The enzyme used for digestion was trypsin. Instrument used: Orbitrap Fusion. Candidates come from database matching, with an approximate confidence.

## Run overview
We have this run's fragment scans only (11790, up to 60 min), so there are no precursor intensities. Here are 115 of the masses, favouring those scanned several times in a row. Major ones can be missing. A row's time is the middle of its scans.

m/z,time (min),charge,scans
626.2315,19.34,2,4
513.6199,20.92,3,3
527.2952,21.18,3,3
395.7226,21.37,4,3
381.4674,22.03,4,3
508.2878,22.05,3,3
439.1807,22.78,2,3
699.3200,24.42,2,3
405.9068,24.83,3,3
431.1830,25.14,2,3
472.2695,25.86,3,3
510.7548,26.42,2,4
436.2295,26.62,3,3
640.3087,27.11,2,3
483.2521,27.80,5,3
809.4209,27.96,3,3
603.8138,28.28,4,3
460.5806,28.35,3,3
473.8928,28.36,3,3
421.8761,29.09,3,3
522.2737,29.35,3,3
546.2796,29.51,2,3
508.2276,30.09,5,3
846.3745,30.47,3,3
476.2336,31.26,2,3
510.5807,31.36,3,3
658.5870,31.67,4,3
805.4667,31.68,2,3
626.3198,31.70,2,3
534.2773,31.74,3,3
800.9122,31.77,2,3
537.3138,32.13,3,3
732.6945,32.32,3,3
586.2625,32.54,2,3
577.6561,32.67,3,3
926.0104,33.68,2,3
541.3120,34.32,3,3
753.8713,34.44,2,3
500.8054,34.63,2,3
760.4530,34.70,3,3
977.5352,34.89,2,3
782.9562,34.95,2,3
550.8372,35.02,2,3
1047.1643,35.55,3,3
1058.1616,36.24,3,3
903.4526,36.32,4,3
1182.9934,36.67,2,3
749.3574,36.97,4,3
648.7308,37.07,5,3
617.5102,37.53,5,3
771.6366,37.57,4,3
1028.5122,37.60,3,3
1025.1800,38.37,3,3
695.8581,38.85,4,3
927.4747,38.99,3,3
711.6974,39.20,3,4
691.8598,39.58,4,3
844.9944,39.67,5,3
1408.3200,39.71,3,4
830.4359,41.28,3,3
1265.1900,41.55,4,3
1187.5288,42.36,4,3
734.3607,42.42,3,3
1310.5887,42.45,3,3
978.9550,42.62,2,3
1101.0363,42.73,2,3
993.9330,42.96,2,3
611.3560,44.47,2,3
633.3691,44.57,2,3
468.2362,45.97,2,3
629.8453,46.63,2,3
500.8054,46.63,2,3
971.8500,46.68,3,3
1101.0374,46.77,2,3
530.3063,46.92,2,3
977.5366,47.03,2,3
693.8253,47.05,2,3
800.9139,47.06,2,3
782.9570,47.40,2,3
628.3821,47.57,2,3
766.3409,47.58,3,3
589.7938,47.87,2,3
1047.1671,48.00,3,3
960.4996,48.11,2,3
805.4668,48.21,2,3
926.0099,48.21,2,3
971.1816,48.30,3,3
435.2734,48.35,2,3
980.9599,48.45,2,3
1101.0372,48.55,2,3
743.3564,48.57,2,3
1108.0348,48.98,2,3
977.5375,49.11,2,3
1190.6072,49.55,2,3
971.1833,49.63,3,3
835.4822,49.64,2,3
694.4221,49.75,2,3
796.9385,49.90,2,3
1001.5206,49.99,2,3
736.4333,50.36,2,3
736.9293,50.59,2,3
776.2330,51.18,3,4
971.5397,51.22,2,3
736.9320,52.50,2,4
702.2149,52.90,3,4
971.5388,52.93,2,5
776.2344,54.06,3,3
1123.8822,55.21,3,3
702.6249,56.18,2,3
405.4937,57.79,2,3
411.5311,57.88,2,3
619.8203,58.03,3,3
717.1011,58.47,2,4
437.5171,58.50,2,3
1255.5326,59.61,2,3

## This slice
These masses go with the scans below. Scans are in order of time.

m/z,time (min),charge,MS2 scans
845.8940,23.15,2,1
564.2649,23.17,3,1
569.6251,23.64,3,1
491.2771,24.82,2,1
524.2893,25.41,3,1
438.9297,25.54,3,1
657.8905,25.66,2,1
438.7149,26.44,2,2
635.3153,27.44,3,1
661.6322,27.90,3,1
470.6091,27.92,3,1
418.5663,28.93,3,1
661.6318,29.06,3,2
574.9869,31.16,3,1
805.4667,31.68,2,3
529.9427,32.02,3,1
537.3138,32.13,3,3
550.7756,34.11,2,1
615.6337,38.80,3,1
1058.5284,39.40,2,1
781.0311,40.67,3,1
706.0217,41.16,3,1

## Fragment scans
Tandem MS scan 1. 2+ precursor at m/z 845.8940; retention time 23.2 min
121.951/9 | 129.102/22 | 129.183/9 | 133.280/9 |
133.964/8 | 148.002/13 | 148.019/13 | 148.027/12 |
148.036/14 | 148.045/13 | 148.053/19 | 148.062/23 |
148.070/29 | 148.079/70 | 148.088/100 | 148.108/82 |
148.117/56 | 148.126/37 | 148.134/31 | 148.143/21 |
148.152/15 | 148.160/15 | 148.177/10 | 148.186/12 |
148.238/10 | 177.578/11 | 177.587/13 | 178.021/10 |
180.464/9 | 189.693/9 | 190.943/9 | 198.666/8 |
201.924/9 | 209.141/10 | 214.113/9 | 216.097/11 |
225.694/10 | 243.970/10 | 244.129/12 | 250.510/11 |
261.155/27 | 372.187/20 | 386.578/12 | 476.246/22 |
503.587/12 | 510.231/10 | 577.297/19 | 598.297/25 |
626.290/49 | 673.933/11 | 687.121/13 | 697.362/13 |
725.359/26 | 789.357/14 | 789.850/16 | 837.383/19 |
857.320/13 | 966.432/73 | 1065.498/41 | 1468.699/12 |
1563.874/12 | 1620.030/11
Ions assigned: y1-H2O at 129.10 | y2-NH3 at 244.13 | y2 at 261.16 | y3-NH3 at 372.19 | y4 at 476.25 | y5 at 577.30 | a6 at 598.30 | b6 at 626.29 | a7 at 697.36 | b7 at 725.36 | y15²⁺ at 789.36 | parent-NH3²⁺ at 837.38 | y9 at 966.43 | y10 at 1065.50
Putative peptide: ISSSNHVGNSMTSQNK 90%

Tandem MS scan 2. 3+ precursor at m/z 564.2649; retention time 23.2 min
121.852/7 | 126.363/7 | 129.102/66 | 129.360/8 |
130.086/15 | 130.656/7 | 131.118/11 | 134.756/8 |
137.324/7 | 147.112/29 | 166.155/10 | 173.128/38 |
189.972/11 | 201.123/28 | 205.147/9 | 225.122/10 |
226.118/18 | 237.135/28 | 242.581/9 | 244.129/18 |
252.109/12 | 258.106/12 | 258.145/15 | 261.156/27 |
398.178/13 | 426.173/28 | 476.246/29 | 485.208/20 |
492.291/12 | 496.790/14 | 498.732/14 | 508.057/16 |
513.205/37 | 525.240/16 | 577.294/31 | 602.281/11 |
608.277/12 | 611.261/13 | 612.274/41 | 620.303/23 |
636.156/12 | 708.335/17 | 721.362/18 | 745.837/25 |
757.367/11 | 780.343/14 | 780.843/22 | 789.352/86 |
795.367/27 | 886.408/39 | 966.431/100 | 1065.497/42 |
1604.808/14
Same neutral mass as scan 1, at another charge and at about the same time. The peaks in common include that scan's y2, y4, y5, y9, y10 and y15²⁺.
Ions assigned: y1-H2O at 129.10 | y1-NH3 at 130.09 | y1 at 147.11 | a2 at 173.13 | b2 at 201.12 | int. HV at 237.14 | y2-NH3 at 244.13 | int. NH at 252.11 | y2 at 261.16 | int. SSNH at 426.17 | y4 at 476.25 | y5 at 577.29 | b12²⁺ at 608.28 | y6 at 708.34 | y14²⁺ at 745.84 | y15-H2O²⁺ at 780.34 | y15-NH3²⁺ at 780.84 | y15²⁺ at 789.35 | y7 at 795.37 | y9 at 966.43 | y10 at 1065.50
Putative peptide: ISSSNHVGNSMTSQNK 99%

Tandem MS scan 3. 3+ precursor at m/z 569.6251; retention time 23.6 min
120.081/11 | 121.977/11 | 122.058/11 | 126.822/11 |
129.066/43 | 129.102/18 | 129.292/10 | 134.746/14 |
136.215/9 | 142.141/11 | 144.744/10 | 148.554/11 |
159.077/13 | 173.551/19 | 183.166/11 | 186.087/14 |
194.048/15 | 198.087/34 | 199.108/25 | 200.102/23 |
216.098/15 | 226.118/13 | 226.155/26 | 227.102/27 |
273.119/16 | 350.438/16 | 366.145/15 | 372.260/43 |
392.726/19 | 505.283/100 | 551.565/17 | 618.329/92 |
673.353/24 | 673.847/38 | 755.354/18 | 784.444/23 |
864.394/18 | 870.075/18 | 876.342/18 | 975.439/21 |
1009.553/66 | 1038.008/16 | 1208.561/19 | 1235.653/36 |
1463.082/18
Ions assigned: imm F at 120.08 | b2 at 129.07 | y1-H2O at 129.10 | int. SA at 159.08 | b3 at 186.09 | int. AGS-H2O at 198.09 | int. PE-CO at 199.11 | int. AQ at 200.10 | int. AGS at 216.10 | int. QP at 226.12 | int. PK at 226.16 | int. PE at 227.10 | b4 at 273.12 | y3 at 372.26 | y6²⁺ at 392.73 | y8²⁺ at 505.28 | y10²⁺ at 618.33 | y11-H2O²⁺ at 673.35 | y11-NH3²⁺ at 673.85 | y6 at 784.44 | y8 at 1009.55 | y10 at 1235.65
Putative peptide: GAGSAQPEPQHFQPKK 90%

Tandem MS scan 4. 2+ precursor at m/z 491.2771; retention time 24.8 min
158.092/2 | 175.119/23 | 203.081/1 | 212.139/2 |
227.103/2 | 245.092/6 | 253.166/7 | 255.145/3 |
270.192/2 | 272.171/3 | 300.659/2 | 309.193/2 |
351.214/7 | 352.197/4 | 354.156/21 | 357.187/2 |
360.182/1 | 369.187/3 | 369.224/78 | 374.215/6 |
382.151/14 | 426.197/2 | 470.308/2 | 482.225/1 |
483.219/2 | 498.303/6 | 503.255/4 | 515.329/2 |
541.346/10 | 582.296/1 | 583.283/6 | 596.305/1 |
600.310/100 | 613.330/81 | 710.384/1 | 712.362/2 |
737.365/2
Ions assigned: y1-NH3 at 158.09 | y1 at 175.12 | b2-NH3 at 253.17 | y2-NH3 at 255.15 | b2 at 270.19 | y2 at 272.17 | y3-H2O at 351.21 | y3-NH3 at 352.20 | y3 at 369.22 | a4 at 470.31 | b4 at 498.30 | b5-NH3 at 596.31 | b5 at 613.33 | b6 at 710.38 | y6 at 712.36
Putative peptide: IRVEDPPR 99%

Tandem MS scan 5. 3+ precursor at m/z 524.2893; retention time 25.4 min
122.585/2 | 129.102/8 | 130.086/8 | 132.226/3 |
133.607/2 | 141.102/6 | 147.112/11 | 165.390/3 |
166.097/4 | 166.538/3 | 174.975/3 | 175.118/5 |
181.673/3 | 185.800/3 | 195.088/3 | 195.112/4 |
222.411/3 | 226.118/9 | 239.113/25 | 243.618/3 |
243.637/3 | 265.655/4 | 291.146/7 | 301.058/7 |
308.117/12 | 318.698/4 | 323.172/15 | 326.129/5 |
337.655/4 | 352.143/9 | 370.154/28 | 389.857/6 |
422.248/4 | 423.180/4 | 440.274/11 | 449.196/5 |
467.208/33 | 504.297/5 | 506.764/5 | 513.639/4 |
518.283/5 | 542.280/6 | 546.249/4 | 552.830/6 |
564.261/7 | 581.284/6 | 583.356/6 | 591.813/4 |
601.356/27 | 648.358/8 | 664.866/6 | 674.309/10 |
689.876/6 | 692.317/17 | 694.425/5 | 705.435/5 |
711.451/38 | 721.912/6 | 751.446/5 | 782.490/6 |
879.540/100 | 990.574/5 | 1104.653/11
Ions assigned: y1-H2O at 129.10 | y1-NH3 at 130.09 | y1 at 147.11 | int. PP at 195.11 | int. PQ at 226.12 | b2 at 239.11 | int. PPQ at 323.17 | b6-H2O²⁺ at 337.66 | b3-H2O at 352.14 | b3 at 370.15 | int. PAPR at 422.25 | y8²⁺ at 440.27 | b4-H2O at 449.20 | b4 at 467.21 | parent-H2O³⁺ at 518.28 | b5-H2O at 546.25 | y10²⁺ at 552.83 | b5 at 564.26 | y11²⁺ at 601.36 | b6-H2O at 674.31 | b6 at 692.32 | y6-NH3 at 694.43 | y6 at 711.45 | y7 at 782.49 | y8 at 879.54 | y9-NH3 at 990.57 | y10 at 1104.65
Putative peptide: HTMPPQPAPRPTIK 99%

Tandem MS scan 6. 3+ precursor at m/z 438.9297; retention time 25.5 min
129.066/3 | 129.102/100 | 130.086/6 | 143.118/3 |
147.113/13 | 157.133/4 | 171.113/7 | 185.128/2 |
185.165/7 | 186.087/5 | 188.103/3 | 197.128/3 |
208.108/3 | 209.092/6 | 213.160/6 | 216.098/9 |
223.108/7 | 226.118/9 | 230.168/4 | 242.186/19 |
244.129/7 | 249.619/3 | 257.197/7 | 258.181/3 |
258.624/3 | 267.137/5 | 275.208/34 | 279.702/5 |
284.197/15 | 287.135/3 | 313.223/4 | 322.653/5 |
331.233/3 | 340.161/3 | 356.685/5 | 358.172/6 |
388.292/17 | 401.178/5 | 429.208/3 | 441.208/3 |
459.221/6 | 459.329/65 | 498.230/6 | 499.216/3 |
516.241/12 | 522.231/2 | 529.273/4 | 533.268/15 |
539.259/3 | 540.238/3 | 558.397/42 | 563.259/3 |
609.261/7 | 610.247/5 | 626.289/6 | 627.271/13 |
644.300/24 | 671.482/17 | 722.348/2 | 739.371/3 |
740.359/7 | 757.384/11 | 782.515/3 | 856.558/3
Ions assigned: y1-H2O at 129.10 | y1-NH3 at 130.09 | int. VA-CO at 143.12 | y1 at 147.11 | int. AL-CO at 157.13 | int. VA at 171.11 | int. AL at 185.13 | int. LV-CO at 185.17 | int. GQ at 186.09 | int. NT-CO at 188.10 | int. LV at 213.16 | int. NT at 216.10 | b2-H2O at 226.12 | y4²⁺ at 230.17 | int. LK at 242.19 | b2 at 244.13 | b5-H2O²⁺ at 249.62 | y2-H2O at 257.20 | y2-NH3 at 258.18 | b5²⁺ at 258.62 | y2 at 275.21 | y5²⁺ at 279.70 | int. LVA at 284.20 | int. TGQ at 287.14 | int. ALK at 313.22 | b6²⁺ at 322.65 | b3-H2O at 340.16 | b3 at 358.17 | y3 at 388.29 | int. NTGQ at 401.18 | b4-H2O at 441.21 | b4 at 459.22 | y4 at 459.33 | b5-H2O at 498.23 | b5-NH3 at 499.22 | b5 at 516.24 | y5 at 558.40 | b6-H2O at 626.29 | b6-NH3 at 627.27 | b6 at 644.30 | y6 at 671.48 | b7-H2O at 739.37 | b7-NH3 at 740.36 | b7 at 757.38 | y7-NH3 at 782.52 | y8 at 856.56
Putative peptide: DKNTGQLVALKK 99%

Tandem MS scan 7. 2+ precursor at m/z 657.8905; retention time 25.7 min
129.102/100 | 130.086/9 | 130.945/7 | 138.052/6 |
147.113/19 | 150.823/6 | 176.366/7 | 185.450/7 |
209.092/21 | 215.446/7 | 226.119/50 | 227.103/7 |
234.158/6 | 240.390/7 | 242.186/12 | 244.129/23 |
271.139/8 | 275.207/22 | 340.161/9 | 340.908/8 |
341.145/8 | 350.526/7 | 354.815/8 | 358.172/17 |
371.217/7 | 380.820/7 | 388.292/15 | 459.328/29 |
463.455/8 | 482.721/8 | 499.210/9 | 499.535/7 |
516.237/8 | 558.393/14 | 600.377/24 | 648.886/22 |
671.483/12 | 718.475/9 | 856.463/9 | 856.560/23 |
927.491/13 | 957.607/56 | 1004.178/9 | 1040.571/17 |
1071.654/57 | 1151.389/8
Same neutral mass as scan 6, at another charge and at about the same time. Shared peaks include that scan's b5, y1, y2, y3, y4, y5, y6 and y8.
Ions assigned: y1-H2O at 129.10 | y1-NH3 at 130.09 | y1 at 147.11 | b2-H2O at 226.12 | b2-NH3 at 227.10 | int. LK at 242.19 | b2 at 244.13 | y2 at 275.21 | b3-H2O at 340.16 | b3-NH3 at 341.15 | b3 at 358.17 | y3 at 388.29 | y4 at 459.33 | b5-NH3 at 499.21 | b5 at 516.24 | y5 at 558.39 | y11²⁺ at 600.38 | parent-H2O²⁺ at 648.89 | y6 at 671.48 | y8 at 856.56 | b9 at 927.49 | y9 at 957.61 | b10 at 1040.57 | y10 at 1071.65
Putative peptide: DKNTGQLVALKK 99%

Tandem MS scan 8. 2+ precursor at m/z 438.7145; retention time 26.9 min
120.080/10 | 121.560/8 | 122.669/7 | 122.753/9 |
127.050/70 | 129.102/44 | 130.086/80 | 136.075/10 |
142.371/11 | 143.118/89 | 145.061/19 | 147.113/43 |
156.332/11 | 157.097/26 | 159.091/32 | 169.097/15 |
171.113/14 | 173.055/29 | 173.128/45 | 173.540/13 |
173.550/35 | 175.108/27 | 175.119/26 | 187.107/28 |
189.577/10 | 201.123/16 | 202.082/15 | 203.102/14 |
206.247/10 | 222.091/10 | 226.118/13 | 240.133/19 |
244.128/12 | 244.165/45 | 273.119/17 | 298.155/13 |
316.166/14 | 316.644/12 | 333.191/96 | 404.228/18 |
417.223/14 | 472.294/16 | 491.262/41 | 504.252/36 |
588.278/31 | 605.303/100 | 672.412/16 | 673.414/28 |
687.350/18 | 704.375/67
Ions assigned: y1-H2O at 129.10 | y1-NH3 at 130.09 | a2 at 145.06 | y1 at 147.11 | imm W at 159.09 | b2 at 173.06 | int. NS at 202.08 | a3 at 244.13 | int. NSA at 273.12 | y2-NH3 at 316.17 | y2 at 333.19 | y3 at 404.23 | y4 at 491.26 | y5-NH3 at 588.28 | y5 at 605.30 | y6-NH3 at 687.35 | y6 at 704.38
Putative peptide: GDVNSAWK 99%

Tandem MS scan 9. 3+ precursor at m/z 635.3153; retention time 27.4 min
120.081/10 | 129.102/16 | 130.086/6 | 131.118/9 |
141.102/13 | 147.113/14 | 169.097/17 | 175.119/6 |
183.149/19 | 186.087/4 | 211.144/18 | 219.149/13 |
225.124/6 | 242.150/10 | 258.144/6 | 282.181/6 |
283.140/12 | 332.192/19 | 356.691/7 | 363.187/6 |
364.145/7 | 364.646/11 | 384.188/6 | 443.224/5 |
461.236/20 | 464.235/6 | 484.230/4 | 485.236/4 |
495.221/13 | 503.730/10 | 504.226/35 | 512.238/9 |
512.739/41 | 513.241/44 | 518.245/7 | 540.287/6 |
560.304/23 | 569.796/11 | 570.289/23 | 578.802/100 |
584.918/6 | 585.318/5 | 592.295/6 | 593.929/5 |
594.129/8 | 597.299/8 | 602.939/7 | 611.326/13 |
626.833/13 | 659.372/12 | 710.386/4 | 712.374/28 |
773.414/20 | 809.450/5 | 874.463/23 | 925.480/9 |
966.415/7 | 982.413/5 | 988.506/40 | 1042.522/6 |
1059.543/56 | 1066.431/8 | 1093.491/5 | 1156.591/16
Ions assigned: imm F at 120.08 | y1 at 175.12 | a2 at 219.15 | y6²⁺ at 356.69 | y4 at 540.29 | y5 at 611.33 | y6 at 712.37 | y9 at 925.48 | b10 at 1093.49
Putative peptide: FVDKVC(+57.02)TEGGVTAEHVR 90%
Likely interfering peptide: LPANTNVVEGQK [z=2] - y1 at 147.11 | b2 at 211.14 | b3 at 282.18 | y3 at 332.19 | y4 at 461.24 | y5 at 560.30 | y6 at 659.37 | b7 at 710.39 | y7 at 773.41 | b8 at 809.45 | y8 at 874.46 | y9 at 988.51 | y10 at 1059.54 | y11 at 1156.59

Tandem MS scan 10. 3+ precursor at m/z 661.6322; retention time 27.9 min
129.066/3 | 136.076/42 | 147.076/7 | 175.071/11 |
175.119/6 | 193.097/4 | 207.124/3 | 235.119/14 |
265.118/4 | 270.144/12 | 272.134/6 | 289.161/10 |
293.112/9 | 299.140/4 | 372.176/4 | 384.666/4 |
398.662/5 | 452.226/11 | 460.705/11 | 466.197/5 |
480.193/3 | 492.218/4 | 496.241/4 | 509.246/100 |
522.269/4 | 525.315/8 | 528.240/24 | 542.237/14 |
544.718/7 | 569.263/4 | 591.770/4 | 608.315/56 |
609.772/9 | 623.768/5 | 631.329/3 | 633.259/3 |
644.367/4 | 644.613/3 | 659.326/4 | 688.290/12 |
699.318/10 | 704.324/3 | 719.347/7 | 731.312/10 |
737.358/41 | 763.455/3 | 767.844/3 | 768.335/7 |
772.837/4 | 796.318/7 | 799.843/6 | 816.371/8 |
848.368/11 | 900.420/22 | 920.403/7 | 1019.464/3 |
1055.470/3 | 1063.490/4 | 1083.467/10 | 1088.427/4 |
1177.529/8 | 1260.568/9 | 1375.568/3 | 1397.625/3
Ions assigned: imm Y at 136.08 | a2 at 147.08 | b2 at 175.07 | y1 at 175.12 | int. PH-CO at 207.12 | int. PH at 235.12 | int. YE-CO at 265.12 | b3-H2O at 270.14 | y3-NH3 at 272.13 | y3 at 289.16 | int. YE at 293.11 | int. PHH at 372.18 | y4 at 452.23 | b9²⁺ at 460.71 | y5-NH3 at 492.22 | y5 at 509.25 | b5 at 522.27 | b10²⁺ at 542.24 | y6 at 608.32 | b11²⁺ at 623.77 | a6 at 631.33 | int. PHHM(+15.99)GG at 633.26 | b6 at 659.33 | b12²⁺ at 688.29 | y13-CH4SO²⁺ at 699.32 | y7-H2O at 719.35 | y13²⁺ at 731.31 | y7 at 737.36 | y14-CH4SO²⁺ at 767.84 | y14²⁺ at 799.84 | y15-CH4SO²⁺ at 816.37 | y15²⁺ at 848.37 | y8 at 900.42 | b9 at 920.40 | b10-CH4SO at 1019.46 | a10 at 1055.47 | y9 at 1063.49 | b10 at 1083.47 | y11 at 1177.53 | y12-CH4SO at 1260.57 | b12 at 1375.57 | y13-CH4SO at 1397.63
Putative peptide: SSLPHHM(+15.99)GGYYEVGYGGR 99%

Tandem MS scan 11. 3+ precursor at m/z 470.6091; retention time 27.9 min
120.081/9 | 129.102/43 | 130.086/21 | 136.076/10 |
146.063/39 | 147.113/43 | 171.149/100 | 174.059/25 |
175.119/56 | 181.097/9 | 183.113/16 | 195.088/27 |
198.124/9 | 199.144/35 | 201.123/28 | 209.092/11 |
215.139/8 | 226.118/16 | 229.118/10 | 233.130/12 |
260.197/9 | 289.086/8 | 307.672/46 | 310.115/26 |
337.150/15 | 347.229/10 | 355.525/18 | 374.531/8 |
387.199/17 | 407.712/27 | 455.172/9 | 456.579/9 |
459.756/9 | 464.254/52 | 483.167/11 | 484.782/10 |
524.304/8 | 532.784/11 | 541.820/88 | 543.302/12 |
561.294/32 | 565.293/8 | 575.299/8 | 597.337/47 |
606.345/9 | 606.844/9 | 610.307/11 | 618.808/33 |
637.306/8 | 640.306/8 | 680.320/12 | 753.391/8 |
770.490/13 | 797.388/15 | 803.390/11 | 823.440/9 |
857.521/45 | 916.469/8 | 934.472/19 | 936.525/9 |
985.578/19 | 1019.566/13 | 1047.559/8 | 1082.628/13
Ions assigned: y1-H2O at 129.10 | y1-NH3 at 130.09 | y1 at 147.11 | a2 at 171.15 | b2 at 199.14 | y2 at 260.20 | y3 at 347.23 | y9-NH3²⁺ at 484.78 | y10²⁺ at 541.82 | y11-H2O²⁺ at 597.34 | y11²⁺ at 606.35 | y11²⁺+i at 606.84 | b7-NH3 at 680.32 | y7 at 770.49 | y8 at 857.52 | y9 at 985.58 | y10 at 1082.63
Putative peptide: VVEPQSGRPISLK 99%

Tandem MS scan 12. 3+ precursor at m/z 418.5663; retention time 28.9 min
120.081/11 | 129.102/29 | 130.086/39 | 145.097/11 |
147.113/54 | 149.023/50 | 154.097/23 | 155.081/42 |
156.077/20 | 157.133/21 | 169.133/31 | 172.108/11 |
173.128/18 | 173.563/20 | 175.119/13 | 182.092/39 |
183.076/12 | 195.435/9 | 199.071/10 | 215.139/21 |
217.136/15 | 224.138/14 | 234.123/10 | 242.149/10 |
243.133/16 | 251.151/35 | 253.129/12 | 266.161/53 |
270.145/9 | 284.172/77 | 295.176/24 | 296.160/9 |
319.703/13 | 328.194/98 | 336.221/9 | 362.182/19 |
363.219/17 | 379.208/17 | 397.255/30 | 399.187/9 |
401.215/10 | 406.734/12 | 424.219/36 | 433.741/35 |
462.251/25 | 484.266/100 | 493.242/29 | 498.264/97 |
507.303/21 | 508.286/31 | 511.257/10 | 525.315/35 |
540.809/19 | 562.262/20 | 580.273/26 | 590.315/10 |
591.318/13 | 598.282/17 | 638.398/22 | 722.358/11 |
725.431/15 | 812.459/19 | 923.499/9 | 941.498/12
Ions assigned: y1-H2O at 129.10 | y1-NH3 at 130.09 | y1 at 147.11 | a2 at 172.11 | b2-H2O at 182.09 | b2-NH3 at 183.08 | y2-H2O at 266.16 | y2 at 284.17 | b3-H2O at 295.18 | b3-NH3 at 296.16 | y5²⁺ at 319.70 | y6²⁺ at 363.22 | int. QLH at 379.21 | y3 at 397.26 | y7²⁺ at 406.73 | b4-H2O at 424.22 | y8-H2O²⁺ at 462.25 | y4-H2O at 507.30 | y4-NH3 at 508.29 | b5-H2O at 511.26 | y4 at 525.32 | b6-H2O at 598.28 | y5 at 638.40 | y6 at 725.43 | y7 at 812.46 | y8-H2O at 923.50 | y8 at 941.50
Putative peptide: QALESSLQLHK 99%

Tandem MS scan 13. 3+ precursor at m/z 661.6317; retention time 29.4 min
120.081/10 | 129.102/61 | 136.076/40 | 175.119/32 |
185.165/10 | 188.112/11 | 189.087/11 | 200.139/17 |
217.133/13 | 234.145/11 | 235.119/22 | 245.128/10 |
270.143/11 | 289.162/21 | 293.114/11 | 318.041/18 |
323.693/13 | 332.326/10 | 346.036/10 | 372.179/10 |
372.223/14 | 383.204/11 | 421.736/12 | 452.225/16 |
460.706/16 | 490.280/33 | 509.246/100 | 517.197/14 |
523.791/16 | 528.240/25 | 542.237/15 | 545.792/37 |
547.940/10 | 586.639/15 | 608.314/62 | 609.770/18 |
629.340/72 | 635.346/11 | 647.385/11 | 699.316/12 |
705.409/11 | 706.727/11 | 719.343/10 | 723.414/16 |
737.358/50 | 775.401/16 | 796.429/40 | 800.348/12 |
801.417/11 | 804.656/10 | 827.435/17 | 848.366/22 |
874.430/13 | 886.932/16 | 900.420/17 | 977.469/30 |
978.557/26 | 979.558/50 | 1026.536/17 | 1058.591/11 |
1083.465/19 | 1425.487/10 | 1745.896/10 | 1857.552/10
Same precursor as scan 10, but 2 min later. The peaks in common include that scan's y1, y3, y4, y5, y6, y7, y8 and y15²⁺.
Ions assigned: imm Y at 136.08 | y1 at 175.12 | b3-H2O at 270.14 | y3 at 289.16 | int. PHH at 372.18 | y4 at 452.23 | b9²⁺ at 460.71 | y5 at 509.25 | b10²⁺ at 542.24 | y6 at 608.31 | y7-H2O at 719.34 | y7 at 737.36 | y15²⁺ at 848.37 | y8 at 900.42 | b10 at 1083.47
Putative peptide: SSLPHHM(+15.99)GGYYEVGYGGR 98%

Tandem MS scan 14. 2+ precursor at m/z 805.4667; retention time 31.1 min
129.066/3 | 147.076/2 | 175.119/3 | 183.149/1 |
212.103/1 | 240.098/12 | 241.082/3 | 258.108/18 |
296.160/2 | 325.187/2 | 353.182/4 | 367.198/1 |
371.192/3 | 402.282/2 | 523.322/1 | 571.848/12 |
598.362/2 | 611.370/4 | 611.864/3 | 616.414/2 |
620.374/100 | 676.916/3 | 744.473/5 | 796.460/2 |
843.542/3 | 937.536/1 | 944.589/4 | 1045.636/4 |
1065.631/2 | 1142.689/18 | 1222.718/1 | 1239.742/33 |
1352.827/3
Ions assigned: y1 at 175.12 | b2-H2O at 240.10 | b2-NH3 at 241.08 | b2 at 258.11 | int. PPT at 296.16 | b3-H2O at 353.18 | b3 at 371.19 | y3 at 402.28 | y9²⁺ at 523.32 | y10²⁺ at 571.85 | y11-H2O²⁺ at 611.37 | y11-NH3²⁺ at 611.86 | y5 at 616.41 | y11²⁺ at 620.37 | y12²⁺ at 676.92 | y6 at 744.47 | parent-H2O²⁺ at 796.46 | y7 at 843.54 | y8 at 944.59 | y9 at 1045.64 | y10 at 1142.69 | y11-NH3 at 1222.72 | y11 at 1239.74 | y12 at 1352.83
Putative peptide: EQLPPTTVQTIVKR 99%

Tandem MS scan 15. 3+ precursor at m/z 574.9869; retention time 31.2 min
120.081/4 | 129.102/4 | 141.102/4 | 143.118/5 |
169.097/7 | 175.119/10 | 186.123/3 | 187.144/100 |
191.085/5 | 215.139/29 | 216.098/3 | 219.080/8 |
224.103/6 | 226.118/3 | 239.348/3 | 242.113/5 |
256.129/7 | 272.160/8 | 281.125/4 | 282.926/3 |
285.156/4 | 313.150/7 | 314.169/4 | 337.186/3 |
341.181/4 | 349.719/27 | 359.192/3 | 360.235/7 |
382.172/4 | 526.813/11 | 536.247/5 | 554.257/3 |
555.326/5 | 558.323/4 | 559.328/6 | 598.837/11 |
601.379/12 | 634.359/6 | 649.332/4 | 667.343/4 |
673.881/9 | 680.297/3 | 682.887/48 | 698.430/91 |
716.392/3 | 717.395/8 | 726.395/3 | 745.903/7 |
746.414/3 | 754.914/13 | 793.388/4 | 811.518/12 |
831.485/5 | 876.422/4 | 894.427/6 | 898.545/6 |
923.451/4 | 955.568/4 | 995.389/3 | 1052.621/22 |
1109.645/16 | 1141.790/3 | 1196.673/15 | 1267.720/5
Ions assigned: int. PA-CO at 141.10 | int. PA at 169.10 | y1 at 175.12 | int. GK at 186.12 | a2 at 187.14 | b2 at 215.14 | int. ASG at 216.10 | int. GSP-H2O at 224.10 | int. PGA at 226.12 | int. GSP at 242.11 | int. SPA at 256.13 | b3 at 272.16 | int. GSPA at 313.15 | b4-H2O at 341.18 | y7²⁺ at 349.72 | b4 at 359.19 | y3 at 360.24 | y11²⁺ at 526.81 | y12²⁺ at 555.33 | y13²⁺ at 598.84 | y6 at 601.38 | y14²⁺ at 634.36 | y15-H2O²⁺ at 673.88 | y15²⁺ at 682.89 | y7 at 698.43 | y16-H2O²⁺ at 717.40 | y16²⁺ at 726.40 | y17-H2O²⁺ at 745.90 | y17²⁺ at 754.91 | y8 at 811.52 | b11-H2O at 894.43 | y9 at 898.55 | y10 at 955.57 | y11 at 1052.62 | y12 at 1109.65 | y13 at 1196.67 | y14 at 1267.72
Putative peptide: TLGSPASGPGSLPGAIGKR 99%

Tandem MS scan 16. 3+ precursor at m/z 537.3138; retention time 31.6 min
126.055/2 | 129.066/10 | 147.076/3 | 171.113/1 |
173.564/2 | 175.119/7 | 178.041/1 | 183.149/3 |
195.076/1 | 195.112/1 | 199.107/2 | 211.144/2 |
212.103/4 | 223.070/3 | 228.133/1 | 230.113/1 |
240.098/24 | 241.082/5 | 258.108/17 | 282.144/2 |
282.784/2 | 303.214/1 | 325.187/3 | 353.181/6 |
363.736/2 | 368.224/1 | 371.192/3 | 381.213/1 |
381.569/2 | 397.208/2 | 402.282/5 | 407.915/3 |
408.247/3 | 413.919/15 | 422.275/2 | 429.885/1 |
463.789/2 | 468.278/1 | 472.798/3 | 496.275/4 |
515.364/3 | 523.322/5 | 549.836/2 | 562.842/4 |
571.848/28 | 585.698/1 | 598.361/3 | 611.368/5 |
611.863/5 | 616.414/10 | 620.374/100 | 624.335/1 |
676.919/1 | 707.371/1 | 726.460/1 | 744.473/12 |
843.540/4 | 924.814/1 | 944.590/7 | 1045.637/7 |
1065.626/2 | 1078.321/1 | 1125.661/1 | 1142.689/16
The same neutral mass as scan 14, in a different charge state. The peaks in common include that scan's y7, y8, y9, y9²⁺, y10, y10²⁺, y11²⁺ and y12²⁺.
Ions assigned: int. PT-CO at 171.11 | y1 at 175.12 | int. LP-CO at 183.15 | int. PP at 195.11 | int. PT at 199.11 | int. LP at 211.14 | int. VQ at 228.13 | a2 at 230.11 | b2-H2O at 240.10 | b2-NH3 at 241.08 | b2 at 258.11 | y2 at 303.21 | b3-H2O at 353.18 | y6-H2O²⁺ at 363.74 | b3 at 371.19 | int. PPTT at 397.21 | y3 at 402.28 | y11³⁺ at 413.92 | y7²⁺ at 422.28 | y8-H2O²⁺ at 463.79 | y8²⁺ at 472.80 | int. PPTTV at 496.28 | y4 at 515.36 | y9²⁺ at 523.32 | y10-H2O²⁺ at 562.84 | y10²⁺ at 571.85 | y11-H2O²⁺ at 611.37 | y11-NH3²⁺ at 611.86 | y5 at 616.41 | y11²⁺ at 620.37 | int. PPTTVQ at 624.34 | y12²⁺ at 676.92 | y6-H2O at 726.46 | y6 at 744.47 | y7 at 843.54 | y8 at 944.59 | y9 at 1045.64 | y10-NH3 at 1125.66 | y10 at 1142.69
Putative peptide: EQLPPTTVQTIVKR 99%

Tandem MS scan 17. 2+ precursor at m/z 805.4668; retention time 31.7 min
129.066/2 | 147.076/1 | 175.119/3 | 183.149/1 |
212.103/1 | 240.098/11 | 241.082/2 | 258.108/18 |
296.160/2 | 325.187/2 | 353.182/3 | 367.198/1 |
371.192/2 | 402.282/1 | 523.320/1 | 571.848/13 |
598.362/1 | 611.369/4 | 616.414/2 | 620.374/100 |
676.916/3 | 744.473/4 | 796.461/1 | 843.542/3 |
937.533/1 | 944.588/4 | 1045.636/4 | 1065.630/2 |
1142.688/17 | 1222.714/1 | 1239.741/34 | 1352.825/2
Same precursor as scan 14. Recurring here: scan 14's y9, y9²⁺, y10, y10²⁺, y11, y11²⁺, y12 and y12²⁺.
Ions assigned: y1 at 175.12 | b2-H2O at 240.10 | b2-NH3 at 241.08 | b2 at 258.11 | int. PPT at 296.16 | b3-H2O at 353.18 | b3 at 371.19 | y3 at 402.28 | y9²⁺ at 523.32 | y10²⁺ at 571.85 | y11-H2O²⁺ at 611.37 | y5 at 616.41 | y11²⁺ at 620.37 | y12²⁺ at 676.92 | y6 at 744.47 | parent-H2O²⁺ at 796.46 | y7 at 843.54 | y8 at 944.59 | y9 at 1045.64 | y10 at 1142.69 | y11-NH3 at 1222.71 | y11 at 1239.74 | y12 at 1352.83
Putative peptide: EQLPPTTVQTIVKR 99%

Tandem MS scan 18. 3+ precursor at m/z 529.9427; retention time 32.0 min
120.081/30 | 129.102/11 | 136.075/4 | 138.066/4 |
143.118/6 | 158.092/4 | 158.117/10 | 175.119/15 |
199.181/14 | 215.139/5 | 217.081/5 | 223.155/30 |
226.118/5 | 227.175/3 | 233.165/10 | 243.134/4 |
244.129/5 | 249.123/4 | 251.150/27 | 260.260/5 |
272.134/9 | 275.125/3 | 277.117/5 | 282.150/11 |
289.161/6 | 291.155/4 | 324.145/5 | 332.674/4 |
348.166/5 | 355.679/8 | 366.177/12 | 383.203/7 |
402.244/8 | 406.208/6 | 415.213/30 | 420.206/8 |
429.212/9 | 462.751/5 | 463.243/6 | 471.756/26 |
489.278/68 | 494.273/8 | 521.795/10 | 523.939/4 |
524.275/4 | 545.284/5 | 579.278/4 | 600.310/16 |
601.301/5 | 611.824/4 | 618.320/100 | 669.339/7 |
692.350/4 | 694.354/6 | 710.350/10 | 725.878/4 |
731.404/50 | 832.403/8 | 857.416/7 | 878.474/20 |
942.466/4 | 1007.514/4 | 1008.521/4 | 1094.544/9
Ions assigned: imm F at 120.08 | y1-NH3 at 158.09 | y1 at 175.12 | int. LE-CO at 215.14 | int. SE at 217.08 | a2 at 223.16 | int. LE at 243.13 | int. DK at 244.13 | int. EF-CO at 249.12 | b2 at 251.15 | y2-NH3 at 272.13 | int. EF at 277.12 | b5-H2O²⁺ at 282.15 | y2 at 289.16 | b5²⁺ at 291.16 | b3-H2O at 348.17 | b6²⁺ at 355.68 | b3 at 366.18 | y3 at 402.24 | b7-H2O²⁺ at 420.21 | b7²⁺ at 429.21 | y4 at 489.28 | b4 at 494.27 | parent-H2O³⁺ at 523.94 | parent-H2O³⁺+i at 524.28 | y5-H2O at 600.31 | y10²⁺ at 611.82 | y5 at 618.32 | y11²⁺ at 669.34 | b6 at 710.35 | y12²⁺ at 725.88 | y6 at 731.40 | b7 at 857.42 | y7 at 878.47 | y8 at 1007.51 | y8+i at 1008.52 | y9 at 1094.54
Putative peptide: HIDKSEFLESLNR 99%

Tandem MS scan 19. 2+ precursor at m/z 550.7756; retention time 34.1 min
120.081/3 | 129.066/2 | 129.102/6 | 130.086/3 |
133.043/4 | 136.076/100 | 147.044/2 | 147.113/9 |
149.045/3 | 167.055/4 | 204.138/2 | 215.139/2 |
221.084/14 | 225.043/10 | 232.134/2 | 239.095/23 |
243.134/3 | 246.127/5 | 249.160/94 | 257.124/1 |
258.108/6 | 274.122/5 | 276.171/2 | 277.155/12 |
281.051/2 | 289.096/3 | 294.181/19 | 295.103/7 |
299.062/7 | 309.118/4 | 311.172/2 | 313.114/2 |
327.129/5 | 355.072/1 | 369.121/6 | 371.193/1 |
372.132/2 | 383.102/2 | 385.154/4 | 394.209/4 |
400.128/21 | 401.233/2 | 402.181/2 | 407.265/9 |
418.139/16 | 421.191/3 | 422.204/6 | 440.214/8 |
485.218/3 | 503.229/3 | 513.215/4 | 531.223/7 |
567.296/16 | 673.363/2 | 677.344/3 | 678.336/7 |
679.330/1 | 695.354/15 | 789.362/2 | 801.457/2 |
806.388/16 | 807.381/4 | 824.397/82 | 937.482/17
Ions assigned: imm F at 120.08 | y1-H2O at 129.10 | y1-NH3 at 130.09 | imm C(cam) at 133.04 | imm Y at 136.08 | y1 at 147.11 | int. IE-CO at 215.14 | int. IE at 243.13 | int. C(+57.02)I-CO at 246.13 | a2 at 249.16 | int. EQ at 258.11 | int. C(+57.02)I at 274.12 | y2-H2O at 276.17 | b2 at 277.16 | int. QC(+57.02) at 289.10 | y2 at 294.18 | int. IEQ at 371.19 | int. EQC(+57.02)-H2O at 400.13 | int. QC(+57.02)I at 402.18 | y3 at 407.27 | int. EQC(+57.02) at 418.14 | int. C(+57.02)IF at 421.19 | int. IEQC(+57.02) at 531.22 | y4 at 567.30 | y5 at 695.35 | b6-H2O at 789.36 | y6-H2O at 806.39 | y6 at 824.40 | y7 at 937.48
Putative peptide: YIEQC(+57.02)IFK 99%

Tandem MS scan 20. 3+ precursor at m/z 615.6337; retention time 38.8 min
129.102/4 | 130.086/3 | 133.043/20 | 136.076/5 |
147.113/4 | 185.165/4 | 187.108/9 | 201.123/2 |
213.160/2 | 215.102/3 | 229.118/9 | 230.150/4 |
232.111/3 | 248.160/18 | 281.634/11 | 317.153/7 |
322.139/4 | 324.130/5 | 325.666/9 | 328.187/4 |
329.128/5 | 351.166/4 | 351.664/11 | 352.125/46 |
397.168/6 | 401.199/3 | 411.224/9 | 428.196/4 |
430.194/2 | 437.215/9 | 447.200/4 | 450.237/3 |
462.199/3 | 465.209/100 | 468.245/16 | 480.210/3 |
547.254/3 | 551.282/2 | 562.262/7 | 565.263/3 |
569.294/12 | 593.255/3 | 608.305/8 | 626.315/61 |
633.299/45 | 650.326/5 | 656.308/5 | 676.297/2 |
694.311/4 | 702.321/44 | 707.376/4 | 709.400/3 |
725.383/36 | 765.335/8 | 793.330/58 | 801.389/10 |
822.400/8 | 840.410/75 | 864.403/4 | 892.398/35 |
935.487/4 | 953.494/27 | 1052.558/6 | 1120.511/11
Ions assigned: y1-H2O at 129.10 | y1-NH3 at 130.09 | imm C(cam) at 133.04 | imm Y at 136.08 | y1 at 147.11 | int. VI-CO at 185.17 | int. DV-CO at 187.11 | int. ID-CO at 201.12 | int. VI at 213.16 | int. DV at 215.10 | int. ID at 229.12 | y2-H2O at 230.15 | y2 at 248.16 | b5²⁺ at 281.63 | b6²⁺ at 317.15 | int. TGY at 322.14 | a3 at 324.13 | int. VID at 328.19 | int. PAC(+57.02) at 329.13 | b3 at 352.13 | b7²⁺ at 397.17 | y3 at 411.22 | int. PAC(+57.02)V at 428.20 | a4 at 437.22 | b4-H2O at 447.20 | y4-H2O at 450.24 | b4 at 465.21 | y4 at 468.25 | y5-H2O at 551.28 | b5 at 562.26 | y5 at 569.29 | y6-H2O at 608.31 | y6 at 626.32 | b6 at 633.30 | int. PAC(+57.02)VID at 656.31 | y7-H2O at 707.38 | y7 at 725.38 | a7 at 765.34 | b7 at 793.33 | y8-H2O at 822.40 | y8 at 840.41 | a8 at 864.40 | b8 at 892.40 | y9-H2O at 935.49 | y9 at 953.49 | y10 at 1052.56 | b10 at 1120.51
Putative peptide: (+42.01)-GDHLPAC(+57.02)VIDVGTGYTK 99%

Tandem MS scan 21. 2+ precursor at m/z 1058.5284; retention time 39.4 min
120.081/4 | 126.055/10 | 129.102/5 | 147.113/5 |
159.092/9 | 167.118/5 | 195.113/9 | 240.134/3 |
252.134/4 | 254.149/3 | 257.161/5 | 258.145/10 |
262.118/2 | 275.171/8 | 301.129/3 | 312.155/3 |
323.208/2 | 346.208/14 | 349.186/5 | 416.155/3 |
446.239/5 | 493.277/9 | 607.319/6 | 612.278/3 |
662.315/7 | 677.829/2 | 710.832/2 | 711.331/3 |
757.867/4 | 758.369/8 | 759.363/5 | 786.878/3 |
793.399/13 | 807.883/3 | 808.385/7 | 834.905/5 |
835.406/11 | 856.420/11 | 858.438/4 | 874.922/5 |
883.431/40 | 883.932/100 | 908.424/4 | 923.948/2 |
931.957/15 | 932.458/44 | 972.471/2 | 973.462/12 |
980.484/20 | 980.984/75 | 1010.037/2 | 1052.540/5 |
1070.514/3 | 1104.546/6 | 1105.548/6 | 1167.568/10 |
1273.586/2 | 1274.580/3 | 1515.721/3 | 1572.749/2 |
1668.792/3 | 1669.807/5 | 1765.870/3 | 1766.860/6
Ions assigned: imm F at 120.08 | a2 at 129.10 | y1 at 147.11 | imm W at 159.09 | int. PPG at 252.13 | b3 at 254.15 | y2-H2O at 257.16 | y2-NH3 at 258.15 | y2 at 275.17 | int. PVD at 312.16 | y3 at 346.21 | int. PPPG at 349.19 | int. DWN at 416.16 | int. PPPPG at 446.24 | y4 at 493.28 | y5 at 607.32 | int. PVDWN at 612.28 | y13²⁺ at 757.87 | y6 at 793.40 | y15²⁺ at 834.91 | y16-NH3²⁺ at 874.92 | y16²⁺ at 883.43 | y7 at 908.42 | y17²⁺ at 931.96 | y18²⁺ at 980.48 | y9 at 1104.55 | y9+i at 1105.55 | y15 at 1668.79 | y15+i at 1669.81
Putative peptide: GVPPPPGPPSEPVDWNFAQK 99%

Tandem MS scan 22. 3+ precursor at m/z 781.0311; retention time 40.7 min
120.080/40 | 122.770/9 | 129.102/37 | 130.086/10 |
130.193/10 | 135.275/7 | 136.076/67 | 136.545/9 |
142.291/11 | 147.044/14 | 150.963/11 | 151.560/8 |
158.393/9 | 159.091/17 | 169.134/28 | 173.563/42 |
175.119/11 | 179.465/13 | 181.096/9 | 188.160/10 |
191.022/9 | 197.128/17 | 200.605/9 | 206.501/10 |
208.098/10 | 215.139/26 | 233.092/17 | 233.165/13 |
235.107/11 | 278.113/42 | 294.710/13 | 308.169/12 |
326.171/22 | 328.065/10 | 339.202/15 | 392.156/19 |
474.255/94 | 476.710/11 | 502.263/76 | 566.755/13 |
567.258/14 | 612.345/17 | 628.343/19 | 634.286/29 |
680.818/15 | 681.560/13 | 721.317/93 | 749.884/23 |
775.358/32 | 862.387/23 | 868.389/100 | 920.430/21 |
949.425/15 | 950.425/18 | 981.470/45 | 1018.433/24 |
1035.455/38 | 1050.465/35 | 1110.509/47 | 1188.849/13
Ions assigned: imm F at 120.08 | y1-H2O at 129.10 | y1-NH3 at 130.09 | imm Y at 136.08 | imm W at 159.09 | int. PV-CO at 169.13 | int. PV at 197.13 | int. FS at 235.11 | b2 at 278.11 | int. PVE at 326.17 | b3 at 392.16 | y4 at 474.26 | b9²⁺ at 566.76 | b9²⁺+i at 567.26 | y5 at 634.29 | y6 at 721.32 | parent-NH3³⁺ at 775.36 | y7 at 868.39 | b7 at 920.43 | y8 at 981.47 | b8-NH3 at 1018.43 | b8 at 1035.46 | y9 at 1110.51
Putative peptide: YNNWDKVDPVELFSC(+57.02)PTEK 99%

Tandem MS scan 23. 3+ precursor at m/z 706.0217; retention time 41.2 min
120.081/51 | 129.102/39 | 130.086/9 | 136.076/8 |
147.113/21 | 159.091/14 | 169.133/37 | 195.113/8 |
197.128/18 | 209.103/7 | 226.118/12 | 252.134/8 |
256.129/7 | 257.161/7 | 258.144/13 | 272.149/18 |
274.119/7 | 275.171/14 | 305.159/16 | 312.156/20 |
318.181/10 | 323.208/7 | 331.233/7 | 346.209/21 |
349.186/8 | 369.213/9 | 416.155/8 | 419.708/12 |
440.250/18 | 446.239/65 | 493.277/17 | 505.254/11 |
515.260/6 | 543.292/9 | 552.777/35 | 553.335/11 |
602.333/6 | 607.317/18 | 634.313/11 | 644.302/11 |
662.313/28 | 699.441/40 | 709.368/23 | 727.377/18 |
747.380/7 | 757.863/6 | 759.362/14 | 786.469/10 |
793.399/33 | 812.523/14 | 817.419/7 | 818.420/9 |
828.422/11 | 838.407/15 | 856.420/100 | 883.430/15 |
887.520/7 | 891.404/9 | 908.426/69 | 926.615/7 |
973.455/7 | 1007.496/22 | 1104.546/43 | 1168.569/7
Same neutral mass as scan 21, at another charge, but 2 min later. Recurring here: scan 21's y3, y4, y5, y6, y7, y9, y13²⁺ and y16²⁺.
Ions assigned: imm F at 120.08 | a2 at 129.10 | y1-NH3 at 130.09 | y1 at 147.11 | imm W at 159.09 | int. PPG at 252.13 | y2-H2O at 257.16 | y2-NH3 at 258.14 | y2 at 275.17 | int. PVD at 312.16 | y3 at 346.21 | int. PPPG at 349.19 | int. DWN at 416.16 | y4 at 493.28 | int. PPPPGP at 543.29 | y9²⁺ at 552.78 | b7 at 602.33 | y5 at 607.32 | y13²⁺ at 757.86 | y6 at 793.40 | y16²⁺ at 883.43 | y7-NH3 at 891.40 | y7 at 908.43 | y8 at 1007.50 | y9 at 1104.55
Putative peptide: GVPPPPGPPSEPVDWNFAQK 99%
Likely interfering peptide: LGFAGNKEPQFIIPSAIAIK [z=3] - b3 at 318.18 | y3 at 331.23 | b5 at 446.24 | y7 at 699.44 | y8 at 812.52 | b8 at 817.42

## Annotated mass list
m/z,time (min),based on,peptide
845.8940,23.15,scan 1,ISSSNHVGNSMTSQNK
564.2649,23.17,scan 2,ISSSNHVGNSMTSQNK
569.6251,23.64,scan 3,GAGSAQPEPQHFQPKK
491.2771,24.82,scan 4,IRVEDPPR
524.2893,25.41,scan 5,HTMPPQPAPRPTIK
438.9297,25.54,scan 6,DKNTGQLVALKK
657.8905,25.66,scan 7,DKNTGQLVALKK
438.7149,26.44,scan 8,GDVNSAWK
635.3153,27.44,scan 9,FVDKVC(+57.02)TEGGVTAEHVR
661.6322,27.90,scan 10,SSLPHHM(+15.99)GGYYEVGYGGR
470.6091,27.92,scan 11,VVEPQSGRPISLK
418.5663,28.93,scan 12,QALESSLQLHK
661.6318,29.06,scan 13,SSLPHHM(+15.99)GGYYEVGYGGR
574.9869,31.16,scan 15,TLGSPASGPGSLPGAIGKR
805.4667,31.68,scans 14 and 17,EQLPPTTVQTIVKR
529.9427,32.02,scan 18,HIDKSEFLESLNR
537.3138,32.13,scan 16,EQLPPTTVQTIVKR
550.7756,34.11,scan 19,YIEQC(+57.02)IFK
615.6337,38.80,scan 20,(+42.01)-GDHLPAC(+57.02)VIDVGTGYTK
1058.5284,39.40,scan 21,GVPPPPGPPSEPVDWNFAQK
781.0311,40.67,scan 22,YNNWDKVDPVELFSC(+57.02)PTEK
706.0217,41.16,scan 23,GVPPPPGPPSEPVDWNFAQK